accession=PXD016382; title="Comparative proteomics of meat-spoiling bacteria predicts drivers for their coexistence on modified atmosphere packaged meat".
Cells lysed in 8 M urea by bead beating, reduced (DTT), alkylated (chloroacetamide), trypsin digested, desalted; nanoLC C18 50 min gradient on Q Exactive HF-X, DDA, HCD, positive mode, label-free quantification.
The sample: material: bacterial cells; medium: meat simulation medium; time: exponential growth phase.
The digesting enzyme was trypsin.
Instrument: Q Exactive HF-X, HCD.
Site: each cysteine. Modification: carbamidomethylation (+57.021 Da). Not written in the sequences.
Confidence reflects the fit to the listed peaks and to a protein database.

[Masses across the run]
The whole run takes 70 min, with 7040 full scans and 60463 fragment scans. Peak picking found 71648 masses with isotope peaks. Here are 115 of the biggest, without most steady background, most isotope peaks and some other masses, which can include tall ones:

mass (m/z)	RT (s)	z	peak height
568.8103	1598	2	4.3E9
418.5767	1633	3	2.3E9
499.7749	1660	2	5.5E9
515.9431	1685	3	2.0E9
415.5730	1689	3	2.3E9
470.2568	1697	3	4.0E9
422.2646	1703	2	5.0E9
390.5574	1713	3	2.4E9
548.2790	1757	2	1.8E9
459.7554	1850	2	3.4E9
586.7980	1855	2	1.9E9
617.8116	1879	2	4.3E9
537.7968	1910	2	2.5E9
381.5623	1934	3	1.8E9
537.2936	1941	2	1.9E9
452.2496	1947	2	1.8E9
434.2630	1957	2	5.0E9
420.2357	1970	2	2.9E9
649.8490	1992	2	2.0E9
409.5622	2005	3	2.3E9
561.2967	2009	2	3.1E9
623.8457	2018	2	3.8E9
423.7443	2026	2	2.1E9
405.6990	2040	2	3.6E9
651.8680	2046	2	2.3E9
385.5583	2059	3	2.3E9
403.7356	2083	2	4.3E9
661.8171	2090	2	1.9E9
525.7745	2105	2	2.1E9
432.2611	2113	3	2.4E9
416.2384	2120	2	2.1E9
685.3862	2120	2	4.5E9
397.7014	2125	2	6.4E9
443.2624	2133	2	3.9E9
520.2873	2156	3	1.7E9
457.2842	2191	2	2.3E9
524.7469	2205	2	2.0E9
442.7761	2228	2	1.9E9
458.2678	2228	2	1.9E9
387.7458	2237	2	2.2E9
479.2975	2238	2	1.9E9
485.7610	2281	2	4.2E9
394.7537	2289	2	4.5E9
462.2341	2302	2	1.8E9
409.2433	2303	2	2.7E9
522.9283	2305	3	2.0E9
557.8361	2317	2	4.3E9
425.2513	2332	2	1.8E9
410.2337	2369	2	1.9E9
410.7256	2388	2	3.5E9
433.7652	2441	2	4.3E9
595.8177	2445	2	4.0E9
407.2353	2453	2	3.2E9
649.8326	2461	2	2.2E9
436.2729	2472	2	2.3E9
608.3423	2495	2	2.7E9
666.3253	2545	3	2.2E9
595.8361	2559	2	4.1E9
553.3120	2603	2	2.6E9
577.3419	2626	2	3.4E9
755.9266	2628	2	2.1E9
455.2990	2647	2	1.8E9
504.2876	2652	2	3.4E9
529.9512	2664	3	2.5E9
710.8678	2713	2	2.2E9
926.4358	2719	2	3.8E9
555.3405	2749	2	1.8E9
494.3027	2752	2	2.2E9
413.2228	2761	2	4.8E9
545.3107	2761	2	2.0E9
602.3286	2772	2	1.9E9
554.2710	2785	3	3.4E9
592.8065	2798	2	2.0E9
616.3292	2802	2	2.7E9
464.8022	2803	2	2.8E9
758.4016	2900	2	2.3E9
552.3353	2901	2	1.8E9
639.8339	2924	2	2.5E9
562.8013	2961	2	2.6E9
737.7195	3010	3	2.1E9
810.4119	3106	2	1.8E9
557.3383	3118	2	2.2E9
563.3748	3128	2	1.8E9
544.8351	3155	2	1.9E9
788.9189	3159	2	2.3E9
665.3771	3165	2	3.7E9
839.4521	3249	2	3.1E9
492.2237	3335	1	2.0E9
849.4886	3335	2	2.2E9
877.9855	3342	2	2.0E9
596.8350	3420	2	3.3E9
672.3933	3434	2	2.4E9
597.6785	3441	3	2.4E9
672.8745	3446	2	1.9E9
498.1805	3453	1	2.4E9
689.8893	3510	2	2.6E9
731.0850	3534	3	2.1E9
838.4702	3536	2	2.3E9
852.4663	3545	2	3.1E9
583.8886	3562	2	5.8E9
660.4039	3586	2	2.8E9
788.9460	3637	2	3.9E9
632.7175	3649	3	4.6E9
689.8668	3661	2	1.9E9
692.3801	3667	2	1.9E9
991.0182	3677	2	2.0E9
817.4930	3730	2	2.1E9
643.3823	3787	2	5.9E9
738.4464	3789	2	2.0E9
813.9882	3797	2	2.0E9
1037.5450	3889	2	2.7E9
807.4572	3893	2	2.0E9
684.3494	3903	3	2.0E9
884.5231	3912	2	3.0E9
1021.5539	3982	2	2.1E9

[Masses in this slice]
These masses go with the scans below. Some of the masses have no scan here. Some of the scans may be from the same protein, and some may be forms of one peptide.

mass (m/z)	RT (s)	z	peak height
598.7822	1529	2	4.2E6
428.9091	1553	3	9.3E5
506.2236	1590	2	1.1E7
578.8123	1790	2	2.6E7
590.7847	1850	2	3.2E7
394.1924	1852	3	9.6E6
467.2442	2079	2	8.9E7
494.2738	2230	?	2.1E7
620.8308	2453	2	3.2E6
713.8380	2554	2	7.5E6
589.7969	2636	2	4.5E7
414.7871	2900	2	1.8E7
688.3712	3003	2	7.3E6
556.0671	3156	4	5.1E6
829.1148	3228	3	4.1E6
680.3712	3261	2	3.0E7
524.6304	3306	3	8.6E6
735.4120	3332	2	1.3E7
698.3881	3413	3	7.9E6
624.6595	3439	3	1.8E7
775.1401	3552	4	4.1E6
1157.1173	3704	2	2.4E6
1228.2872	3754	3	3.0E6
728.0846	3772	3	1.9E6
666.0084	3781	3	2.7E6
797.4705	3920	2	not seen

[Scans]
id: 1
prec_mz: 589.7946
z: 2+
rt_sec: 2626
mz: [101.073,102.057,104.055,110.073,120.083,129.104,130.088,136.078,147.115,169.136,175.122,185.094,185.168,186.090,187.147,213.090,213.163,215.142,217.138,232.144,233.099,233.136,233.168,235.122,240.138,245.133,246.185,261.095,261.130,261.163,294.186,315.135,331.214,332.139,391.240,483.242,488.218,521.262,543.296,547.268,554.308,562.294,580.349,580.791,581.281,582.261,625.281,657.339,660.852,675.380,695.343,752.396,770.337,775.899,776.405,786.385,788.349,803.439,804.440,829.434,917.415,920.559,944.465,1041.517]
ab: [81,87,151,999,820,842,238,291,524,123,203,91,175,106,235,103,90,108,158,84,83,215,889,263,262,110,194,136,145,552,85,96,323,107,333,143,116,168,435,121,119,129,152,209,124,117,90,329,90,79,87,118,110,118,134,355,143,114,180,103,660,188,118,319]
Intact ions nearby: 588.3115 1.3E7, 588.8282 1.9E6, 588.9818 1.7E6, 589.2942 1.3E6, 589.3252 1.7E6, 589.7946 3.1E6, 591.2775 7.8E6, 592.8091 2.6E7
Call: HPDFQYPFK 99%
From: Single-stranded-DNA-specific exonuclease RecJ (recJ, A0A291KE20)
Peak assignments: immonium Q at 101.073, immonium H at 110.073, immonium F at 120.083, y1-H2O at 129.104, y1-NH3 at 130.088, immonium Y at 136.078, y1 at 147.115, b2 at 235.122, y2 at 294.186, b3-H2O at 332.139, y3 at 391.240, internal-PDFQ at 488.218, y8++ at 521.262, y4 at 554.308, prec-H2O++ at 580.791, prec-NH3++ at 581.281, b5 at 625.281, b6-H2O at 770.337, b6 at 788.349, y6 at 829.434, y7 at 944.465, y8 at 1041.517

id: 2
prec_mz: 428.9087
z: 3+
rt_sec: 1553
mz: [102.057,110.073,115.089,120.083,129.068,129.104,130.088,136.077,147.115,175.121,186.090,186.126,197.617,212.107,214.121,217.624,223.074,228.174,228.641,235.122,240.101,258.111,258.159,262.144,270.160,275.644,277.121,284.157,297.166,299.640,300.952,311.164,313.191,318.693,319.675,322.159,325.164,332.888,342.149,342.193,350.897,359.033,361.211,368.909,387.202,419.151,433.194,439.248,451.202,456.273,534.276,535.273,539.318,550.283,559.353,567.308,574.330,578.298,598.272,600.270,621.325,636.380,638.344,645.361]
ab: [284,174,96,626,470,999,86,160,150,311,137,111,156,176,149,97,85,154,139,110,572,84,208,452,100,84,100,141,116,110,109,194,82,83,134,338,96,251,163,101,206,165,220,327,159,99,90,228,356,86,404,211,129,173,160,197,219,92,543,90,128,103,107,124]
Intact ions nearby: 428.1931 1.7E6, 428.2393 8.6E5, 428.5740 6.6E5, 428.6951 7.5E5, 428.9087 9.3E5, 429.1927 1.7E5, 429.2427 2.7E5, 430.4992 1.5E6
Call: HPLTEAPTYKK 65% / other 35%
From: Single-stranded-DNA-specific exonuclease RecJ (recJ, A0A291KE20), if the peptide is right
Peak assignments: immonium E at 102.057, immonium H at 110.073, y1-H2O at 129.104, y1-NH3 at 130.088, immonium Y at 136.077, y1 at 147.115, b2 at 235.122, y4++ at 270.160, y5++ at 318.693, y4 at 539.318, y10++ at 574.330, b5 at 578.298, y5 at 636.380

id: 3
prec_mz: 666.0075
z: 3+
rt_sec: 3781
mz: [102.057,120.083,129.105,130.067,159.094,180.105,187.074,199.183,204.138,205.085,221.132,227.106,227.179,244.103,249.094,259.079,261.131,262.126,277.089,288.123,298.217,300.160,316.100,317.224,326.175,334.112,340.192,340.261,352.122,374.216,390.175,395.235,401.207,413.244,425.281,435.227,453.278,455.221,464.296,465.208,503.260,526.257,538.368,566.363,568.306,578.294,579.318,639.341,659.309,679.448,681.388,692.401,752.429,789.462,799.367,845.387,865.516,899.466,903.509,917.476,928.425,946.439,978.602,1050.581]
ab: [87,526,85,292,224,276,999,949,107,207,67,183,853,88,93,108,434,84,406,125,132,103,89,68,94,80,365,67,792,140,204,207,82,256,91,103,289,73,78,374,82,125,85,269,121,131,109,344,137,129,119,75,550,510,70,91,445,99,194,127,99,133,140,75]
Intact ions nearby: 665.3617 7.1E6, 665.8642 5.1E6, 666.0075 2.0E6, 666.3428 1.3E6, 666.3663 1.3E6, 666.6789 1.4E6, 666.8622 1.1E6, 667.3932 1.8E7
Call: DKGETGAWTFNPIDFLGK 99%
From: Carbonic anhydrase (BTBSAS_10144, A0A1D2KNE6)
Peak assignments: immonium E at 102.057, immonium F at 120.083, y1-H2O at 129.105, immonium W at 159.094, y2 at 204.138, b2-NH3 at 227.106, internal-GET at 288.123, y3 at 317.224, internal-PID at 326.175, y7++ at 395.235, y4 at 464.296, b9-NH3++ at 465.208, y5 at 579.318, b7 at 659.309, y6 at 692.401, y7 at 789.462, b8 at 845.387, y8 at 903.509, b9-H2O at 928.425, b9 at 946.439, y9 at 1050.581
Another precursor seems to contribute: LLADPELLLM(ox)EG/2 at m/z 665.36, with y2 at 205.085, b2 at 227.179, b3 at 298.217, y3 at 352.122, b4 at 413.244, y5 at 578.294, b6 at 639.341, b7 at 752.429, b8 at 865.516, y8 at 917.476, b9 at 978.602

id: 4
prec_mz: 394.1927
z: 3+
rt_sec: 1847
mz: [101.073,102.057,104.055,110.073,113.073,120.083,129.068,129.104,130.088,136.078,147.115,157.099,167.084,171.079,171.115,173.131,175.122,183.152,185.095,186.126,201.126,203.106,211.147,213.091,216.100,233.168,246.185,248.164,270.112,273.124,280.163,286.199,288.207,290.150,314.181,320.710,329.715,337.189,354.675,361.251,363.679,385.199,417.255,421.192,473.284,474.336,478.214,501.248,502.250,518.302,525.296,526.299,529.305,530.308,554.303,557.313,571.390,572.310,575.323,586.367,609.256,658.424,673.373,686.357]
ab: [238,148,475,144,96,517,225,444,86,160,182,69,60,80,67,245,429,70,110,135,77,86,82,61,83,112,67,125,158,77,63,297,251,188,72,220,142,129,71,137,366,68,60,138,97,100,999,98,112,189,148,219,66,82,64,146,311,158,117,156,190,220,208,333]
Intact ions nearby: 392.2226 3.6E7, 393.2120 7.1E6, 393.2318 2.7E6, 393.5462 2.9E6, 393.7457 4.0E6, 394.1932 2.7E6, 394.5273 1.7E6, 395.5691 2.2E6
Call: GKIGSEMGMDR 99%
From: Uridylate kinase (pyrH, A0A1D2LKR8)
Peak assignments: immonium E at 102.057, immonium M at 104.055, y1 at 175.122, b2 at 186.126, y2-NH3 at 273.124, y2 at 290.150, y3 at 421.192, y4 at 478.214, b6-H2O at 554.303, b6 at 572.310, y5 at 609.256

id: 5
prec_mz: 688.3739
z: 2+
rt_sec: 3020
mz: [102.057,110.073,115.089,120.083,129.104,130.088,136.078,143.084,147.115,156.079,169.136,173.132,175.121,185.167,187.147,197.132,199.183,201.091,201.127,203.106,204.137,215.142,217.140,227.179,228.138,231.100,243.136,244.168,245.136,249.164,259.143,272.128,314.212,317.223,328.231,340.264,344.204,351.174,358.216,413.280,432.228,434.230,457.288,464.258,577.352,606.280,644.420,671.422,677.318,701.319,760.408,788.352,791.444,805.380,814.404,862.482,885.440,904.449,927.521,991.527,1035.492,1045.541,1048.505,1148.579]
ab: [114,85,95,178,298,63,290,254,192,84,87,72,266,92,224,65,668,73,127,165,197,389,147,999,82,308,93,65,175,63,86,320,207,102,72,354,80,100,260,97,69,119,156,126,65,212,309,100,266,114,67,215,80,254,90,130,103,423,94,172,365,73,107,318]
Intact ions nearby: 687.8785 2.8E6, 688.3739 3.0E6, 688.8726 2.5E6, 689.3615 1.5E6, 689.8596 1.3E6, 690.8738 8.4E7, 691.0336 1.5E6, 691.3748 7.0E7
Call: AAEIEADVILM(ox)GK 90%
From: Uridylate kinase (pyrH, A0A1D2LKR8)
Peak assignments: immonium E at 102.057, a2 at 115.089, y1-H2O at 129.104, y1-NH3 at 130.088, b2 at 143.084, y1 at 147.115, y2 at 204.137, b3 at 272.128, y3 at 351.174, y4 at 464.258, y5 at 577.352, y7 at 791.444, y8 at 862.482, y9 at 991.527
Another precursor seems to contribute: ILLMVQAGDATDK/2 at m/z 687.88, with b2 at 227.179, b3 at 340.264, y4 at 434.230, y6 at 606.280, y7 at 677.318, y8 at 805.380, y9 at 904.449, y10 at 1035.492, y11 at 1148.579

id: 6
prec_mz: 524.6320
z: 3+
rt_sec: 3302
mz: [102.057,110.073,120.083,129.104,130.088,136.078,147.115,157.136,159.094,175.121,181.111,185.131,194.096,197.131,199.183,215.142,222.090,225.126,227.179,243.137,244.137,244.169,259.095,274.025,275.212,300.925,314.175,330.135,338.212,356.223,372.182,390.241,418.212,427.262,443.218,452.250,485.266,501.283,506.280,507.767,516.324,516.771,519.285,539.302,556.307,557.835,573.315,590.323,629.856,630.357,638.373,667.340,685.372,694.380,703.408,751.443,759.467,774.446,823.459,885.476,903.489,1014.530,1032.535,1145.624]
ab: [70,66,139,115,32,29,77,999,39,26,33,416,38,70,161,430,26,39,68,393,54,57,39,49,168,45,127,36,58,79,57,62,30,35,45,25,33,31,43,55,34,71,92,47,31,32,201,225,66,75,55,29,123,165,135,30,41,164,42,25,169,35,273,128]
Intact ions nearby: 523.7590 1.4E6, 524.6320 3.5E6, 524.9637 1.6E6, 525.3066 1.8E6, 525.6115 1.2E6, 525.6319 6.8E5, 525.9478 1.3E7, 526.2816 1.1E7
Call: ALEIIEEALAEDKK 99%
From: Single-stranded-DNA-specific exonuclease RecJ (recJ, A0A291KE20)
Peak assignments: immonium E at 102.057, y1-H2O at 129.104, y1-NH3 at 130.088, y1 at 147.115, a2 at 157.136, b2 at 185.131, internal-II-CO at 199.183, internal-LE-CO at 215.142, internal-LE-H2O at 225.126, internal-II at 227.179, internal-LE at 243.137, internal-EE at 259.095, y2 at 275.212, b3 at 314.175, internal-EEA at 330.135, internal-LEI-H2O at 338.212, internal-LEI at 356.223, internal-IEE at 372.182, y3 at 390.241, b4 at 427.262, internal-IEEA at 443.218, y8++ at 452.250, internal-EIIE at 485.266, y9-H2O++ at 507.767, y9++ at 516.771, y4 at 519.285, y10++ at 573.315, y5 at 590.323, y11++ at 629.856, y11++ M+1 at 630.357, y12-H2O++ at 685.372, y12++ at 694.380, y6 at 703.408, y7 at 774.446, y8-H2O at 885.476, y8 at 903.489, y9-H2O at 1014.530, y9 at 1032.535, y10 at 1145.624

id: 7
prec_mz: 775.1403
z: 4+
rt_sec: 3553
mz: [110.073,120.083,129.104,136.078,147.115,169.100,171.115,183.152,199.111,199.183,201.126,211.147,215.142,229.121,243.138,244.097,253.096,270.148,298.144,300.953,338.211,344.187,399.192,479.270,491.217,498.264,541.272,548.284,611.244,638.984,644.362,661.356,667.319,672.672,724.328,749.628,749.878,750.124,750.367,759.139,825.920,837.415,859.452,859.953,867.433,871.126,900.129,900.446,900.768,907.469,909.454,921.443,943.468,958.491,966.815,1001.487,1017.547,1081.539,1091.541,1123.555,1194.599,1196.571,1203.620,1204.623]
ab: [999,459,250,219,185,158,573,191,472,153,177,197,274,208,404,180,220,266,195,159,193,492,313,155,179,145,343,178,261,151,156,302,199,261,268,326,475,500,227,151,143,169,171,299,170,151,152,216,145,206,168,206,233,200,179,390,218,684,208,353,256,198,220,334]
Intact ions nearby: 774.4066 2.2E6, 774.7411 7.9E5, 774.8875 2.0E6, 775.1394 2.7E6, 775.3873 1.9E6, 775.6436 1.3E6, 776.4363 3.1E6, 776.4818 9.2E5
Call: TPAEVEAFIHPTEEVIHDPFLLSDM(ox)DK as its M+1 isotope 99%
From: Single-stranded-DNA-specific exonuclease RecJ (recJ, A0A291KE20)
Peak assignments: immonium H at 110.073, immonium F at 120.083, y1-H2O at 129.104, y1 at 147.115, internal-PA at 169.100, a2 at 171.115, b2 at 199.111, internal-LS at 201.126, internal-EV at 229.121, internal-HD at 253.096, b3 at 270.148, internal-PAE at 298.144, b4 at 399.192, internal-EVIH at 479.270, b5 at 498.264, y9++ at 541.272, b10++ at 548.284, y5 at 611.244, y11++ at 667.319, b18+++ at 672.672, y6 at 724.328, y26++++ at 749.628, y26++++ M+1 at 749.878, y26++++ M+2 at 750.124, b15++ at 825.920, y7 at 837.415, y25+++ at 966.815, y17++ at 1001.487, y9-CH4SO at 1017.547, y9 at 1081.539, y10 at 1196.571

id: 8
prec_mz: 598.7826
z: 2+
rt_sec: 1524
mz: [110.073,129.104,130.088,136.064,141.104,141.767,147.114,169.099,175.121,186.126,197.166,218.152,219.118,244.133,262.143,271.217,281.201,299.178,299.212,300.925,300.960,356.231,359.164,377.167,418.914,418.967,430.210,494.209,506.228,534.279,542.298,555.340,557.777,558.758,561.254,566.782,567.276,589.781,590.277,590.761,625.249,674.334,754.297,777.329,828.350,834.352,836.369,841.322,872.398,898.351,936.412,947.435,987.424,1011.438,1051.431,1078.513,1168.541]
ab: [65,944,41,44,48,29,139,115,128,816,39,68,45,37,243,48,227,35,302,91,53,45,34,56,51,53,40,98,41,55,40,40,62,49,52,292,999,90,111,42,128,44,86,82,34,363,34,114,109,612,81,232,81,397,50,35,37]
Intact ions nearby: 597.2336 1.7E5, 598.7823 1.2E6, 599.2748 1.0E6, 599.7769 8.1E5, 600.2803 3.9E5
Relative to scan 4, the neutral mass is about 15.99 Da heavier. The peaks in common include scan 4's b2 and y1. Shifted by that mass: that scan's y4 to 494.209, y5 to 625.249.
Call: GKIGSEMGM(ox)DR 95%
From: Uridylate kinase (pyrH, A0A1D2LKR8)
Peak assignments: b2-NH3 at 169.099, y1 at 175.121, b2 at 186.126, a3 at 271.217, b3-H2O at 281.201, b3 at 299.212, b4 at 356.231, y4-CH4SO at 430.210, y4 at 494.209, y9++ at 506.228, y5-CH4SO at 561.254, prec-CH4SO++ at 566.782, prec-H2O++ at 589.781, prec-NH3++ at 590.277, y5 at 625.249, y6 at 754.297, y7-CH4SO at 777.329, y8-CH4SO at 834.352, y7 at 841.322, y8 at 898.351, y9-CH4SO at 947.435, y9 at 1011.438

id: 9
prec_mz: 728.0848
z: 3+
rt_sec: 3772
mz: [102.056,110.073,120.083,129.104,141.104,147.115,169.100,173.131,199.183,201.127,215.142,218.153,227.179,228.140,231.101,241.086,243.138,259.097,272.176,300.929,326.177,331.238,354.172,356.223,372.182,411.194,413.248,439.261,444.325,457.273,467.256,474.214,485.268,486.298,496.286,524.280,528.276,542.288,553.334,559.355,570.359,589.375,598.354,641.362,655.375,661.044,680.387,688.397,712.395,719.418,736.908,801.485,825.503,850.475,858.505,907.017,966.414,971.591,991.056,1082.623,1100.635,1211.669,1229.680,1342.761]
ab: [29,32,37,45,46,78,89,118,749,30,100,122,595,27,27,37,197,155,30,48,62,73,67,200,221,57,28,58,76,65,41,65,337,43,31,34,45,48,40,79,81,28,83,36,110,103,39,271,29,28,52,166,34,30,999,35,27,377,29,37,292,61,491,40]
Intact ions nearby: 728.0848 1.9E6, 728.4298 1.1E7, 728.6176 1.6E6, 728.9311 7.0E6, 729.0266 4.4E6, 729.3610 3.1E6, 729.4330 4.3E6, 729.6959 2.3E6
Call: SIPALNLYDALNAHVSLITR as its M+1 isotope 65% / other 35%
From: Single-stranded-DNA-specific exonuclease RecJ (recJ, A0A291KE20), if the peptide is right
Peak assignments: immonium H at 110.073, a2 at 173.131, b2 at 201.127, y10-H2O++ at 553.334, y5 at 589.375, y12++ at 655.375, y18+++ at 661.044, y13++ at 736.908, y7 at 825.503, y15++ at 850.475, y16++ at 907.017, y18++ at 991.056

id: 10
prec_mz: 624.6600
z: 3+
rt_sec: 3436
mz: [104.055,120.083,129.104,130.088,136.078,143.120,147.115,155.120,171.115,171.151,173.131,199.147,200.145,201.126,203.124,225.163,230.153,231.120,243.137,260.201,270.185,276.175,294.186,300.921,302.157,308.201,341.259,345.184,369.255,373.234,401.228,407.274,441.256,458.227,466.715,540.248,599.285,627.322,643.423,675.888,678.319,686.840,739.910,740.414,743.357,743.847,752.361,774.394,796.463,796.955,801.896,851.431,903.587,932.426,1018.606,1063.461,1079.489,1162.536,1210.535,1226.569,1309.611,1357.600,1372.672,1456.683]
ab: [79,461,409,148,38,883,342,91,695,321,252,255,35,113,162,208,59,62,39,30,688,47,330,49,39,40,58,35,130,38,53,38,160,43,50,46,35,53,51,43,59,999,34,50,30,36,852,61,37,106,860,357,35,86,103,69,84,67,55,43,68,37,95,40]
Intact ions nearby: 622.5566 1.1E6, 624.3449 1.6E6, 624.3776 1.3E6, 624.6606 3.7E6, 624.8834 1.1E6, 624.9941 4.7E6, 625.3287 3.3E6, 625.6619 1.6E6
Call: GLVVMPSREEFGEFFK 99%
From: Single-stranded-DNA-specific exonuclease RecJ (recJ, A0A291KE20)
Peak assignments: immonium M at 104.055, immonium F at 120.083, y1-H2O at 129.104, y1-NH3 at 130.088, a2 at 143.120, y1 at 147.115, b2 at 171.115, internal-VV-CO at 171.151, internal-VV at 199.147, internal-VM-CO at 203.124, internal-VM at 231.120, b3 at 270.185, y2-H2O at 276.175, y2 at 294.186, a4 at 341.259, b4 at 369.255, y3 at 441.256, internal-PSREE at 599.285, y5 at 627.322, y11++ at 686.840, y12-H2O++ at 743.357, y12-NH3++ at 743.847, y12++ at 752.361, y6 at 774.394, y13++ at 801.896, y14++ at 851.431, y11 at 1372.672

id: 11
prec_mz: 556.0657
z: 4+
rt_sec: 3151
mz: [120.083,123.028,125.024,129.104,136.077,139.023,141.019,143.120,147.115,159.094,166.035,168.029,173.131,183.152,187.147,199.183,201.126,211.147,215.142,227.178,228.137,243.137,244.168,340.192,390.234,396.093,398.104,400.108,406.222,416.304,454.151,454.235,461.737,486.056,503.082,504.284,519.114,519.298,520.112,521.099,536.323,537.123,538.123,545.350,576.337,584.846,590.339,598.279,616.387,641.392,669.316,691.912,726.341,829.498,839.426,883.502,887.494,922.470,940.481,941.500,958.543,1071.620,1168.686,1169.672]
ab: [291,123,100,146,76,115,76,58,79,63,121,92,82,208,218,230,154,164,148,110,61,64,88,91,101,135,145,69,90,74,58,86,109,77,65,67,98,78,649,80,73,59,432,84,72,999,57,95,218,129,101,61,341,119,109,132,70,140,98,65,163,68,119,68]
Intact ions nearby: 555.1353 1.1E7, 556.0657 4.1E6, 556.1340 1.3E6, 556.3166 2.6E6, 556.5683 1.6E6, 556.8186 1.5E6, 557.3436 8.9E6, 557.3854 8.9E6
Call: FGGHAGAAGLTLPLENVAELRK 99%
From: Single-stranded-DNA-specific exonuclease RecJ (recJ, A0A291KE20)
Peak assignments: immonium F at 120.083, y1-H2O at 129.104, y1 at 147.115, internal-LP-CO at 183.152, internal-LT-CO at 187.147, internal-LP at 211.147, internal-LT at 215.142, internal-LE at 243.137, internal-PLE at 340.192, y10+++ at 390.234, y3 at 416.304, internal-PLEN at 454.235, b11-H2O++ at 461.737, y21++++ at 519.298, y9++ at 536.323, y4 at 545.350, y10-NH3++ at 576.337, y10++ at 584.846, b7 at 598.279, y5 at 616.387, y11++ at 641.392, b8 at 669.316, y12++ at 691.912, b9 at 726.341, y7 at 829.498, b10 at 839.426, b11-H2O at 922.470, b11 at 940.481, y8 at 958.543, y9 at 1071.620, y10 at 1168.686

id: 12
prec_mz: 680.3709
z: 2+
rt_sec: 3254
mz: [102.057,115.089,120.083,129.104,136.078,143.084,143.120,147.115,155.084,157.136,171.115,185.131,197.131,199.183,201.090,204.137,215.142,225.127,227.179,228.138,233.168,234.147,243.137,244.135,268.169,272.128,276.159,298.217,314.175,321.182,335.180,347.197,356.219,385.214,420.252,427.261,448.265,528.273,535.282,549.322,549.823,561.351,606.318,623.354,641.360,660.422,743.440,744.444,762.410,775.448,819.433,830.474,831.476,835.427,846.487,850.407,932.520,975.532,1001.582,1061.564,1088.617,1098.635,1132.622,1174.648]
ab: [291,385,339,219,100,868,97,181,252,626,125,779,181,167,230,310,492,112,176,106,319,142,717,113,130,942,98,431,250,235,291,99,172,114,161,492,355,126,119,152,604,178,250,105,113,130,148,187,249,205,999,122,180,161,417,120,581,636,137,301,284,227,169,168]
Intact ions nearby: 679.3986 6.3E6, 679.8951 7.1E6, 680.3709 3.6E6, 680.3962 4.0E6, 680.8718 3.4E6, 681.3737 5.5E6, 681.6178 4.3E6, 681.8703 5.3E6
Relative to scan 5, the neutral mass is about 16.01 Da lighter. Recurring here: scan 5's b2, b3, y1 and y2. Shifted by that mass: scan 5's y5 to 561.351, y7 to 775.448, y8 to 846.487, y9 to 975.532.
Call: AAEIEADVILMGK 99%
From: Uridylate kinase (pyrH, A0A1D2LKR8)
Peak assignments: immonium E at 102.057, a2 at 115.089, y1-H2O at 129.104, b2 at 143.084, y1 at 147.115, y2 at 204.137, a3 at 244.135, b3 at 272.128, internal-AEI at 314.175, y3 at 335.180, b4 at 385.214, y4 at 448.265, y5 at 561.351, y6 at 660.422, y7 at 775.448, y8 at 846.487, y9 at 975.532, y10 at 1088.617
Another precursor seems to contribute: AILELGGVADVSSK/2 at m/z 679.89, with b2 at 185.131, y2 at 234.147, b3 at 298.217, y3 at 321.182, y4 at 420.252, b4 at 427.261, y5 at 535.282, y6 at 606.318, y8 at 762.410, y9 at 819.433, y10 at 932.520, y11 at 1061.564, y12 at 1174.648

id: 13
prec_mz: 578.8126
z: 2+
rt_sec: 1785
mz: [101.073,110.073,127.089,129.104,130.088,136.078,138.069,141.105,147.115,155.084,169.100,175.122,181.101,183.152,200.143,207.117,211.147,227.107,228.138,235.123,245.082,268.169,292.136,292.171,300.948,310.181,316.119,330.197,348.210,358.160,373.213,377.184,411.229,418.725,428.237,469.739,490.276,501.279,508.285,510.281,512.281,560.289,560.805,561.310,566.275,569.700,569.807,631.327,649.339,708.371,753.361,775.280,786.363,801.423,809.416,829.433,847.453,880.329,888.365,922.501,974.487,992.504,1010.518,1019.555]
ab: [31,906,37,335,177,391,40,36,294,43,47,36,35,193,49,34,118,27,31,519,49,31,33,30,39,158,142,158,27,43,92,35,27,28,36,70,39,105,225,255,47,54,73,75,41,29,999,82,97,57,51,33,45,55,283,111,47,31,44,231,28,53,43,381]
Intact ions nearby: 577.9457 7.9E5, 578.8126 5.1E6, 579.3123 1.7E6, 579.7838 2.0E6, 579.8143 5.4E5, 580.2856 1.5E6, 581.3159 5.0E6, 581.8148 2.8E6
Call: HPLTEAPTYK 99%
From: Single-stranded-DNA-specific exonuclease RecJ (recJ, A0A291KE20)
Peak assignments: immonium H at 110.073, y1-H2O at 129.104, y1-NH3 at 130.088, immonium Y at 136.078, internal-AP-CO at 141.105, y1 at 147.115, internal-AP at 169.100, internal-PL-CO at 183.152, internal-PL at 211.147, b2 at 235.123, y2-H2O at 292.171, y2 at 310.181, b3-H2O at 330.197, b3 at 348.210, y3 at 411.229, y4-H2O at 490.276, y9-H2O++ at 501.279, y4 at 508.285, y9++ at 510.281, internal-PLTEA at 512.281, b5-H2O at 560.289, y5-H2O at 561.310, prec-H2O++ at 569.807, b6-H2O at 631.327, b6 at 649.339, y6 at 708.371, y7 at 809.416, b8-H2O at 829.433, y8 at 922.501, b9-H2O at 992.504, y9 at 1019.555

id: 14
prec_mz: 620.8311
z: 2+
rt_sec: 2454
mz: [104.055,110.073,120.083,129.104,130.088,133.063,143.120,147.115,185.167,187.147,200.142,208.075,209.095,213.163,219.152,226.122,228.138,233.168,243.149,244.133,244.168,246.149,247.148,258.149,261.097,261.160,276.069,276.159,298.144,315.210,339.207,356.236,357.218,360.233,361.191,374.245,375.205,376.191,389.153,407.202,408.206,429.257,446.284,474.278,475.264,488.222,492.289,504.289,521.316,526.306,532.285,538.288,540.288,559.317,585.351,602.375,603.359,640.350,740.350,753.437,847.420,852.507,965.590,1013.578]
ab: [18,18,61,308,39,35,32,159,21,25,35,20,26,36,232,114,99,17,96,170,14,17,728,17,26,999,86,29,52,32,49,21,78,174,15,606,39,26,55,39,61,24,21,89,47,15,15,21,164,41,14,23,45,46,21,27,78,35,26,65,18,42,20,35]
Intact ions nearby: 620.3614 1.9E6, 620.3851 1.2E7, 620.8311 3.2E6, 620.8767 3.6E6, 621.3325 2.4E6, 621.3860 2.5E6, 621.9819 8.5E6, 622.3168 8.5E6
Call: DCLVINPNAPK 90%
From: Single-stranded-DNA-specific exonuclease RecJ (recJ, A0A291KE20)
Peak assignments: y1-H2O at 129.104, y1-NH3 at 130.088, y1 at 147.115, y2 at 244.168, b2 at 276.069, y3 at 315.210, b3 at 389.153, y4 at 429.257, b4 at 488.222, y5 at 526.306, y6 at 640.350, y7 at 753.437, y8 at 852.507, y9 at 965.590

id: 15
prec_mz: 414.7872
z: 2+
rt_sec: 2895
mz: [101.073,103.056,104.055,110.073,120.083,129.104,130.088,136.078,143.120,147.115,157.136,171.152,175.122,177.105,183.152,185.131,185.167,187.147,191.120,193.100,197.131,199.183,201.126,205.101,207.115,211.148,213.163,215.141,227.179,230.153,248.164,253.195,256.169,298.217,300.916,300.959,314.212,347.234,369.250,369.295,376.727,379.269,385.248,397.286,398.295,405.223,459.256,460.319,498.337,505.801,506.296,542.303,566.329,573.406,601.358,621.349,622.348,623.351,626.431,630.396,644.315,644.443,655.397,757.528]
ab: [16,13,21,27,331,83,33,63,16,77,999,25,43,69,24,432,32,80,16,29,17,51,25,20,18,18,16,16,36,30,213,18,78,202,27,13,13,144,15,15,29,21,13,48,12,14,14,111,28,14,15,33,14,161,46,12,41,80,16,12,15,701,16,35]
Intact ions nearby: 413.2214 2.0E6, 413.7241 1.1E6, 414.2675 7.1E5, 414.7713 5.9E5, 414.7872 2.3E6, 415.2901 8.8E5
Call: ALALLVTK 99%
From: Single-stranded-DNA-specific exonuclease RecJ (recJ, A0A291KE20)
Peak assignments: y1-H2O at 129.104, y1-NH3 at 130.088, y1 at 147.115, a2 at 157.136, b2 at 185.131, internal-LV-CO at 185.167, internal-LL-CO at 199.183, internal-VT at 201.126, internal-LV at 213.163, internal-LL at 227.179, y2-H2O at 230.153, y2 at 248.164, b3 at 256.169, internal-LAL at 298.217, y6-NH3++ at 314.212, y3 at 347.234, b4 at 369.250, y7++ at 379.269, internal-ALLV at 397.286, y4 at 460.319, y5 at 573.406, y6-H2O at 626.431, y6 at 644.443, y7 at 757.528

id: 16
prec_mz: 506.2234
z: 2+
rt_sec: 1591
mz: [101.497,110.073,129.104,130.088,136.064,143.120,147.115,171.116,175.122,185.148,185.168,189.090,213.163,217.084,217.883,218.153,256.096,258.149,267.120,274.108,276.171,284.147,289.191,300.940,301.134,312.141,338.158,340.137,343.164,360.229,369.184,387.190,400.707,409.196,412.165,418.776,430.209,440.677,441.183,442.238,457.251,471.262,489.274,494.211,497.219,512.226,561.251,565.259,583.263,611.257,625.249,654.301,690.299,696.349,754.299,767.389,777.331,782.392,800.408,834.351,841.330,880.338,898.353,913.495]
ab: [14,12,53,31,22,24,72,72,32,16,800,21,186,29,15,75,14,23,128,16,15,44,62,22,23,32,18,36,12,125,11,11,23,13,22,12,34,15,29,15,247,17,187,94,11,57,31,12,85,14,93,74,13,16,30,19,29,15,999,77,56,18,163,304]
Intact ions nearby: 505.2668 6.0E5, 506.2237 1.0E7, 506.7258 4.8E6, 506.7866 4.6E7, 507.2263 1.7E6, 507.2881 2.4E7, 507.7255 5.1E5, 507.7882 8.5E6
Against scan 8, the neutral mass is about 185.12 Da lighter. The peaks in common include scan 8's y1, y4, y5, y6, y7 and y8. Shifted by that mass: scan 8's b4 to 171.116 (b2 here).
Call: IGSEMGM(ox)DR 90%
From: Uridylate kinase (pyrH, A0A1D2LKR8)
Peak assignments: a2 at 143.120, b2 at 171.116, y1 at 175.122, b3 at 258.149, b4-H2O at 369.184, b4 at 387.190, y7-H2O++ at 412.165, y4-CH4SO at 430.209, y8-H2O++ at 440.677, y4 at 494.211, prec-H2O++ at 497.219, y5-CH4SO at 561.251, y5 at 625.249, y6-CH4SO at 690.299, y6 at 754.299, y7-CH4SO at 777.331, y8-CH4SO at 834.351, y7 at 841.330, y8-H2O at 880.338, y8 at 898.353

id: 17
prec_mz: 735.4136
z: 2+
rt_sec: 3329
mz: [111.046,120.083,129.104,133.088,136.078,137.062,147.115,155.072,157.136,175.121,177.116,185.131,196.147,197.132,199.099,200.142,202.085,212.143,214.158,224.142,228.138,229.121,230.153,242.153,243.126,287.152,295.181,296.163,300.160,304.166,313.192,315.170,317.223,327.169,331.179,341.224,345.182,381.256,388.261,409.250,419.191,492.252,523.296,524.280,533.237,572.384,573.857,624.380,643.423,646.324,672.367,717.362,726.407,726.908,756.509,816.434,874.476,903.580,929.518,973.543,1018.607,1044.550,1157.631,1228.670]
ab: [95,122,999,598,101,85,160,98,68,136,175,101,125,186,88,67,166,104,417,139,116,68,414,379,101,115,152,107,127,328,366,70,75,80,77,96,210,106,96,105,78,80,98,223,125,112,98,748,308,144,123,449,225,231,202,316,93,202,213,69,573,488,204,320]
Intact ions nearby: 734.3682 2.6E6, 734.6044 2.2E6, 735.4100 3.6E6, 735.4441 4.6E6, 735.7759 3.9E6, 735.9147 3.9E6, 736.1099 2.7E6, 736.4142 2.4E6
Call: QLAIDLVAINDER 99%
From: Single-stranded-DNA-specific exonuclease RecJ (recJ, A0A291KE20)
Peak assignments: y1 at 175.121, a2 at 214.158, b2-H2O at 224.142, b2 at 242.153, b3-H2O at 295.181, b3-NH3 at 296.163, internal-AID at 300.160, y2 at 304.166, b3 at 313.192, b4-NH3 at 409.250, y3 at 419.191, b5-H2O at 523.296, b5-NH3 at 524.280, y4 at 533.237, y5 at 646.324, y6 at 717.362, prec-H2O++ at 726.407, prec-H2O++ M+1 at 726.908, y7 at 816.434, y8 at 929.518, y9 at 1044.550, y10 at 1157.631, y11 at 1228.670

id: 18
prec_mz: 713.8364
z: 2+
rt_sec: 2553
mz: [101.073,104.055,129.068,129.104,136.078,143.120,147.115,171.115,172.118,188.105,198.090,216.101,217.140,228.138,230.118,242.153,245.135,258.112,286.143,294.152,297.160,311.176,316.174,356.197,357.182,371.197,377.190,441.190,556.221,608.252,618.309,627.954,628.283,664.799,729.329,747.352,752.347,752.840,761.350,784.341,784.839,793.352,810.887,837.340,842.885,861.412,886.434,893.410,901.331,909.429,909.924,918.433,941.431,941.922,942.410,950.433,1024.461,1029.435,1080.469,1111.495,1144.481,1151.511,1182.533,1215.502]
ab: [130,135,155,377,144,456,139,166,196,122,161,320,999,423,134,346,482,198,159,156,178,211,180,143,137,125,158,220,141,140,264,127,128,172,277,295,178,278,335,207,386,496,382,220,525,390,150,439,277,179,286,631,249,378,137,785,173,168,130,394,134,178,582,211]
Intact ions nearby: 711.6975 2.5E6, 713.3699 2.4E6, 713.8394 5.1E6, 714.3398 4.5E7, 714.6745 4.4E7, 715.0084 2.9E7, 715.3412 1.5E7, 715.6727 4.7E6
Call: MLASNYEWQER 98%
From: a variant or close relative of Single-stranded-DNA-specific exonuclease RecJ (recJ, A0A291KE20)
Peak assignments: immonium Q at 101.073, immonium M at 104.055, immonium Y at 136.078, a2 at 217.140, b2 at 245.135, b3 at 316.174, y4 at 618.309, y5 at 747.352, y7 at 1024.461, y8 at 1111.495, y9 at 1182.533
Another precursor seems to contribute: AGINTVQELADKSEEDM(ox)M(ox)K/3 at m/z 714.33, with b2 at 129.068, y1 at 147.115, b3 at 242.153, y2 at 294.152, b4 at 356.197, y3 at 441.190, y4 at 556.221, y8 at 1029.435, y10 at 1215.502

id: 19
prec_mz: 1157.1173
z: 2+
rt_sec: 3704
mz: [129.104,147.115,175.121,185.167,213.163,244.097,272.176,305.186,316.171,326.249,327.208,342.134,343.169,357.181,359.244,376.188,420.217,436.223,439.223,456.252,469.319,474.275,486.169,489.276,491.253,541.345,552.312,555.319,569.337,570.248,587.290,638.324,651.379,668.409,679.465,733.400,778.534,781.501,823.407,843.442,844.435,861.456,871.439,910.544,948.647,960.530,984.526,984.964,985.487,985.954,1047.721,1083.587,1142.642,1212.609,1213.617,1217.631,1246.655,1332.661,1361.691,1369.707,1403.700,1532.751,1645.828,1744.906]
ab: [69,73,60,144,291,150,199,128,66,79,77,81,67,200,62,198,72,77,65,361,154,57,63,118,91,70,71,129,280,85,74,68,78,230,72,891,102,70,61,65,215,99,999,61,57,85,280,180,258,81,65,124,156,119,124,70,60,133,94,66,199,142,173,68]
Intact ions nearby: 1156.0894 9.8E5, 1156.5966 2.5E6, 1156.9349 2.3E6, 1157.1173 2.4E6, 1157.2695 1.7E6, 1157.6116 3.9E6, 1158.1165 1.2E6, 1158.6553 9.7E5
Call: IVNELVLEADEQVQPFLNDK 99%
From: Single-stranded-DNA-specific exonuclease RecJ (recJ, A0A291KE20)
Peak assignments: y1-H2O at 129.104, y1 at 147.115, a2 at 185.167, b2 at 213.163, internal-NE at 244.097, internal-LVL at 326.249, b3 at 327.208, internal-VNE at 343.169, internal-NEL at 357.181, y3 at 376.188, b4-NH3 at 439.223, b4 at 456.252, y4 at 489.276, a5 at 541.345, b5-NH3 at 552.312, b5 at 569.337, internal-PFLND at 587.290, b6-NH3 at 651.379, b6 at 668.409, y6 at 733.400, b7 at 781.501, y7-H2O at 843.442, y7-NH3 at 844.435, y7 at 861.456, b8 at 910.544, y8 at 960.530, y10 at 1217.631, y11 at 1332.661, y12 at 1403.700, y13 at 1532.751, y14 at 1645.828, y15 at 1744.906

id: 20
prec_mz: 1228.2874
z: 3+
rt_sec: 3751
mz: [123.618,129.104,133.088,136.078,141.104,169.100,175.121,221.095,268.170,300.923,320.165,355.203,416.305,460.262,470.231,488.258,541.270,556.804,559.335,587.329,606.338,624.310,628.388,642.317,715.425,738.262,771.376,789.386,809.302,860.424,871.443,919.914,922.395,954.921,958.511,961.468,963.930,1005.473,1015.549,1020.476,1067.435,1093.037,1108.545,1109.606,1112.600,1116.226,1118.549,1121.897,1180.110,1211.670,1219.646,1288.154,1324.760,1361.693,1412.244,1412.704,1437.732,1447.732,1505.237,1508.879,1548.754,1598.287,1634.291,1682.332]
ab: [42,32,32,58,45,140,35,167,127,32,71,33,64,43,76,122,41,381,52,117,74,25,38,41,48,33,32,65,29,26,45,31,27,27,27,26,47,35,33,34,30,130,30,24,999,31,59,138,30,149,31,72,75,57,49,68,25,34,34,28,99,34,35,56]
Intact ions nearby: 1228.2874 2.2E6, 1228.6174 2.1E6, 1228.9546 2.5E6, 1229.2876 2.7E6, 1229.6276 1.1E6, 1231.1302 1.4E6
Call: YGVPAVSDATFSEINTEDYDALLVPGGWSPDKLR 99%
From: Deglycase general stress protecting enzyme (pfpI, A0A1D2L6T8)
Peak assignments: immonium Y at 136.078, internal-PA-CO at 141.104, internal-PA at 169.100, y1 at 175.121, b2 at 221.095, internal-VPA at 268.170, b3 at 320.165, internal-PAVS at 355.203, y3 at 416.305, a5 at 460.262, internal-PAVSD at 470.231, b5 at 488.258, internal-PAVSDA at 541.270, y10++ at 556.804, a6 at 559.335, b6 at 587.329, y11++ at 606.338, y5 at 628.388, y6 at 715.425, b8-H2O at 771.376, b8 at 789.386, b9 at 860.424, y8 at 958.511, b10 at 961.468, y9 at 1015.549, b11 at 1108.545, y10 at 1112.600, y31+++ at 1121.897, y21++ at 1180.110, y11 at 1211.670, y23++ at 1288.154, y12 at 1324.760, y24++ at 1361.693, b14 at 1437.732, y26++ at 1447.732, y27++ at 1505.237, y14 at 1508.879, y28++ at 1548.754, y29++ at 1598.287, y31++ at 1682.332

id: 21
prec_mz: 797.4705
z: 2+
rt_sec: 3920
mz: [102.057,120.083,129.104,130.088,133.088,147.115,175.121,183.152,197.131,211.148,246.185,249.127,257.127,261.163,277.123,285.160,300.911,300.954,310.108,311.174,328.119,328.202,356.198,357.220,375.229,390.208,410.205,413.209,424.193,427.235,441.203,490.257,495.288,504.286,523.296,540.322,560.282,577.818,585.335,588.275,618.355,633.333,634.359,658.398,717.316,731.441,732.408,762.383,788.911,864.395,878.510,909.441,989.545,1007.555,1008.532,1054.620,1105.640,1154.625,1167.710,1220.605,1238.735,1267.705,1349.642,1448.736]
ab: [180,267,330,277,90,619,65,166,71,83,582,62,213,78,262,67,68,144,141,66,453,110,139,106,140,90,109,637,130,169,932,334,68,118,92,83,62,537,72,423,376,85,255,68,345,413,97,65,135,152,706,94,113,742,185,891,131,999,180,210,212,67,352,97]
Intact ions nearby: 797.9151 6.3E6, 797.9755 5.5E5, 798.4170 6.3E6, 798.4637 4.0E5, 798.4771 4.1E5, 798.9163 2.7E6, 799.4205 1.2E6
Call: AANVALPVAALLWER 90%
From: Single-stranded-DNA-specific exonuclease RecJ (recJ, A0A291KE20)
Peak assignments: immonium E at 102.057, y1 at 175.121, b3 at 257.127, a4 at 328.202, b4 at 356.198, b5-NH3 at 410.205, b5 at 427.235, y3 at 490.257, b6-NH3 at 523.296, b6 at 540.322, b10 at 878.510, y9 at 1054.620, y10 at 1167.710, y11 at 1238.735

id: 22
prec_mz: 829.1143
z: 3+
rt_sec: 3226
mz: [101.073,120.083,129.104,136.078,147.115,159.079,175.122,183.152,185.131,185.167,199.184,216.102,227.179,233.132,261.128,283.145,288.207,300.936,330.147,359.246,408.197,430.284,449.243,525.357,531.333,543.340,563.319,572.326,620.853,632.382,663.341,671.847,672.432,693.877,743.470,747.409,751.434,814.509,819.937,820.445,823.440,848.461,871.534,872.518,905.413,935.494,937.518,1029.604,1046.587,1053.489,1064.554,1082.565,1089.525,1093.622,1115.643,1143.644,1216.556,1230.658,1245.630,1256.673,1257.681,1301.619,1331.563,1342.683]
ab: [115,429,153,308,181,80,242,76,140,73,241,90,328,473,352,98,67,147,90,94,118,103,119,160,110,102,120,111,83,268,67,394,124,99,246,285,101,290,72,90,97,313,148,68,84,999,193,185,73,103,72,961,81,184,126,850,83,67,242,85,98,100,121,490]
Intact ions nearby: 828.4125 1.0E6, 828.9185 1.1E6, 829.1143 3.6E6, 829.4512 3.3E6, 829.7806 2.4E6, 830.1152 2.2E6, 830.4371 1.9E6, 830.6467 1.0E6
Call: GRVVIFAAGTGNPYFSTDTTAALR 99%
From: Uridylate kinase (pyrH, A0A1D2LKR8)
Peak assignments: immonium F at 120.083, immonium Y at 136.078, internal-GT at 159.079, y1 at 175.122, internal-AL at 185.131, internal-GTG at 216.102, internal-PY-CO at 233.132, internal-PY at 261.128, y2 at 288.207, internal-GTGN at 330.147, y3 at 359.246, internal-PYF at 408.197, y4 at 430.284, b5 at 525.357, y5 at 531.333, b12-H2O++ at 563.319, b12++ at 572.326, b13++ at 620.853, y6 at 632.382, y12++ at 671.847, b6 at 672.432, b14-NH3++ at 693.877, b7 at 743.470, y7 at 747.409, b8 at 814.509, prec-NH3+++ at 823.440, y8 at 848.461, b9 at 871.534, y9 at 935.494, b11 at 1029.604, y10-H2O at 1064.554, y10 at 1082.565, a12 at 1115.643, b12 at 1143.644, y11 at 1245.630, y12 at 1342.683

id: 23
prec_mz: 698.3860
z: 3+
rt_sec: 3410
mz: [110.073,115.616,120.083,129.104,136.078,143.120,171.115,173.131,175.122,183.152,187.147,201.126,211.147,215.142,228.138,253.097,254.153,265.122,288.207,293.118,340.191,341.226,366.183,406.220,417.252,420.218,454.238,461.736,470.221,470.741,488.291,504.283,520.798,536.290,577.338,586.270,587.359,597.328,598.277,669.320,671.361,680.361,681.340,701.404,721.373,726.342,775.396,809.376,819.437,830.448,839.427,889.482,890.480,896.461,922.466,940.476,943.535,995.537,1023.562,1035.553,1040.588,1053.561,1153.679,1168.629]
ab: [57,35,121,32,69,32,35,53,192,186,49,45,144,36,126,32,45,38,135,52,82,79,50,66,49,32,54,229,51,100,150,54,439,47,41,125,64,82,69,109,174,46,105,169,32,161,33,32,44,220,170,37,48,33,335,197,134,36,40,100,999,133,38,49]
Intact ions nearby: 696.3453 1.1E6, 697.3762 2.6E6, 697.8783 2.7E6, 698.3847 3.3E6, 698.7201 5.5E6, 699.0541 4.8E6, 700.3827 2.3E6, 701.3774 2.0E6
Relative to scan 11, this peptide measures about 128.10 Da lighter. The peaks in common include scan 11's b7, b8, b9, b10 and b11. Shifted by that mass: that scan's y3 to 288.207 (y2 here), y4 to 417.252 (y3 here), y5 to 488.291 (y4 here), y7 to 701.404 (y6 here), y8 to 830.448 (y7 here).
Call: FGGHAGAAGLTLPLENVAELR 99%
From: Single-stranded-DNA-specific exonuclease RecJ (recJ, A0A291KE20)
Peak assignments: immonium H at 110.073, immonium F at 120.083, internal-GL-CO at 143.120, internal-GL at 171.115, y1 at 175.122, internal-LP-CO at 183.152, internal-LT-CO at 187.147, internal-LP at 211.147, internal-LT at 215.142, y2 at 288.207, internal-PLE at 340.191, y3 at 417.252, b10++ at 420.218, internal-PLEN at 454.238, b11-H2O++ at 461.736, b5 at 470.221, b11++ at 470.741, y4 at 488.291, y9++ at 520.798, y10++ at 577.338, y5 at 587.359, b7 at 598.277, b8 at 669.320, y6 at 701.404, b9 at 726.342, y7 at 830.448, b10 at 839.427, b11-H2O at 922.466, b11 at 940.476, y8 at 943.535, y9-NH3 at 1023.562, b12-H2O at 1035.553, y9 at 1040.588, b12 at 1053.561, y10 at 1153.679

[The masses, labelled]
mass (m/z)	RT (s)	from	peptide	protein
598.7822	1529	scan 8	GKIGSEMGM(ox)DR	pyrH
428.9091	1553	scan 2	HPLTEAPTYKK (uncertain)	recJ, if the peptide is right
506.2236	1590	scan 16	IGSEMGM(ox)DR	pyrH
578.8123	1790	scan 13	HPLTEAPTYK	recJ
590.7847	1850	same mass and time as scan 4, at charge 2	GKIGSEMGMDR	pyrH
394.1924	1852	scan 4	GKIGSEMGMDR	pyrH
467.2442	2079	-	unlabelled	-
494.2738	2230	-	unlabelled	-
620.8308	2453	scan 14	DCLVINPNAPK	recJ
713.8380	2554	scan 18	MLASNYEWQER	a variant or close relative of recJ
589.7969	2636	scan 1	HPDFQYPFK	recJ
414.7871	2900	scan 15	ALALLVTK	recJ
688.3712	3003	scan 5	AAEIEADVILM(ox)GK	pyrH
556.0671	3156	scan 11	FGGHAGAAGLTLPLENVAELRK	recJ
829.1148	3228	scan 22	GRVVIFAAGTGNPYFSTDTTAALR	pyrH
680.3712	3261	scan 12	AAEIEADVILMGK	pyrH
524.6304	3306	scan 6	ALEIIEEALAEDKK	recJ
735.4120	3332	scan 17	QLAIDLVAINDER	recJ
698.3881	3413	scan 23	FGGHAGAAGLTLPLENVAELR	recJ
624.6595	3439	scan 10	GLVVMPSREEFGEFFK	recJ
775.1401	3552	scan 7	TPAEVEAFIHPTEEVIHDPFLLSDM(ox)DK as its M+1 isotope	recJ
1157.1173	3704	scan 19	IVNELVLEADEQVQPFLNDK	recJ
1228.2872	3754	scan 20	YGVPAVSDATFSEINTEDYDALLVPGGWSPDKLR	pfpI
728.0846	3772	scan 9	SIPALNLYDALNAHVSLITR as its M+1 isotope (uncertain)	recJ, if the peptide is right
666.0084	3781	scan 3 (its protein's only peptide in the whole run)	DKGETGAWTFNPIDFLGK	Carbonic anhydrase (A0A1D2KNE6) (rests on one peptide)
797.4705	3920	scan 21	AANVALPVAALLWER	recJ

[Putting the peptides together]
- Scans 1, 6, 7, 10, 11, 13, 14, 15, 17, 18, 19, 21 and 23: 13 peptides of Single-stranded-DNA-specific exonuclease RecJ (recJ, A0A291KE20) or of its close relatives. Scans 2 and 9 may belong here too.
- Scans 4, 5, 8, 12, 16 and 22: 4 peptides of Uridylate kinase (pyrH, A0A1D2LKR8). These scans cover residues 60-70 and 126-162 of its 241 residues.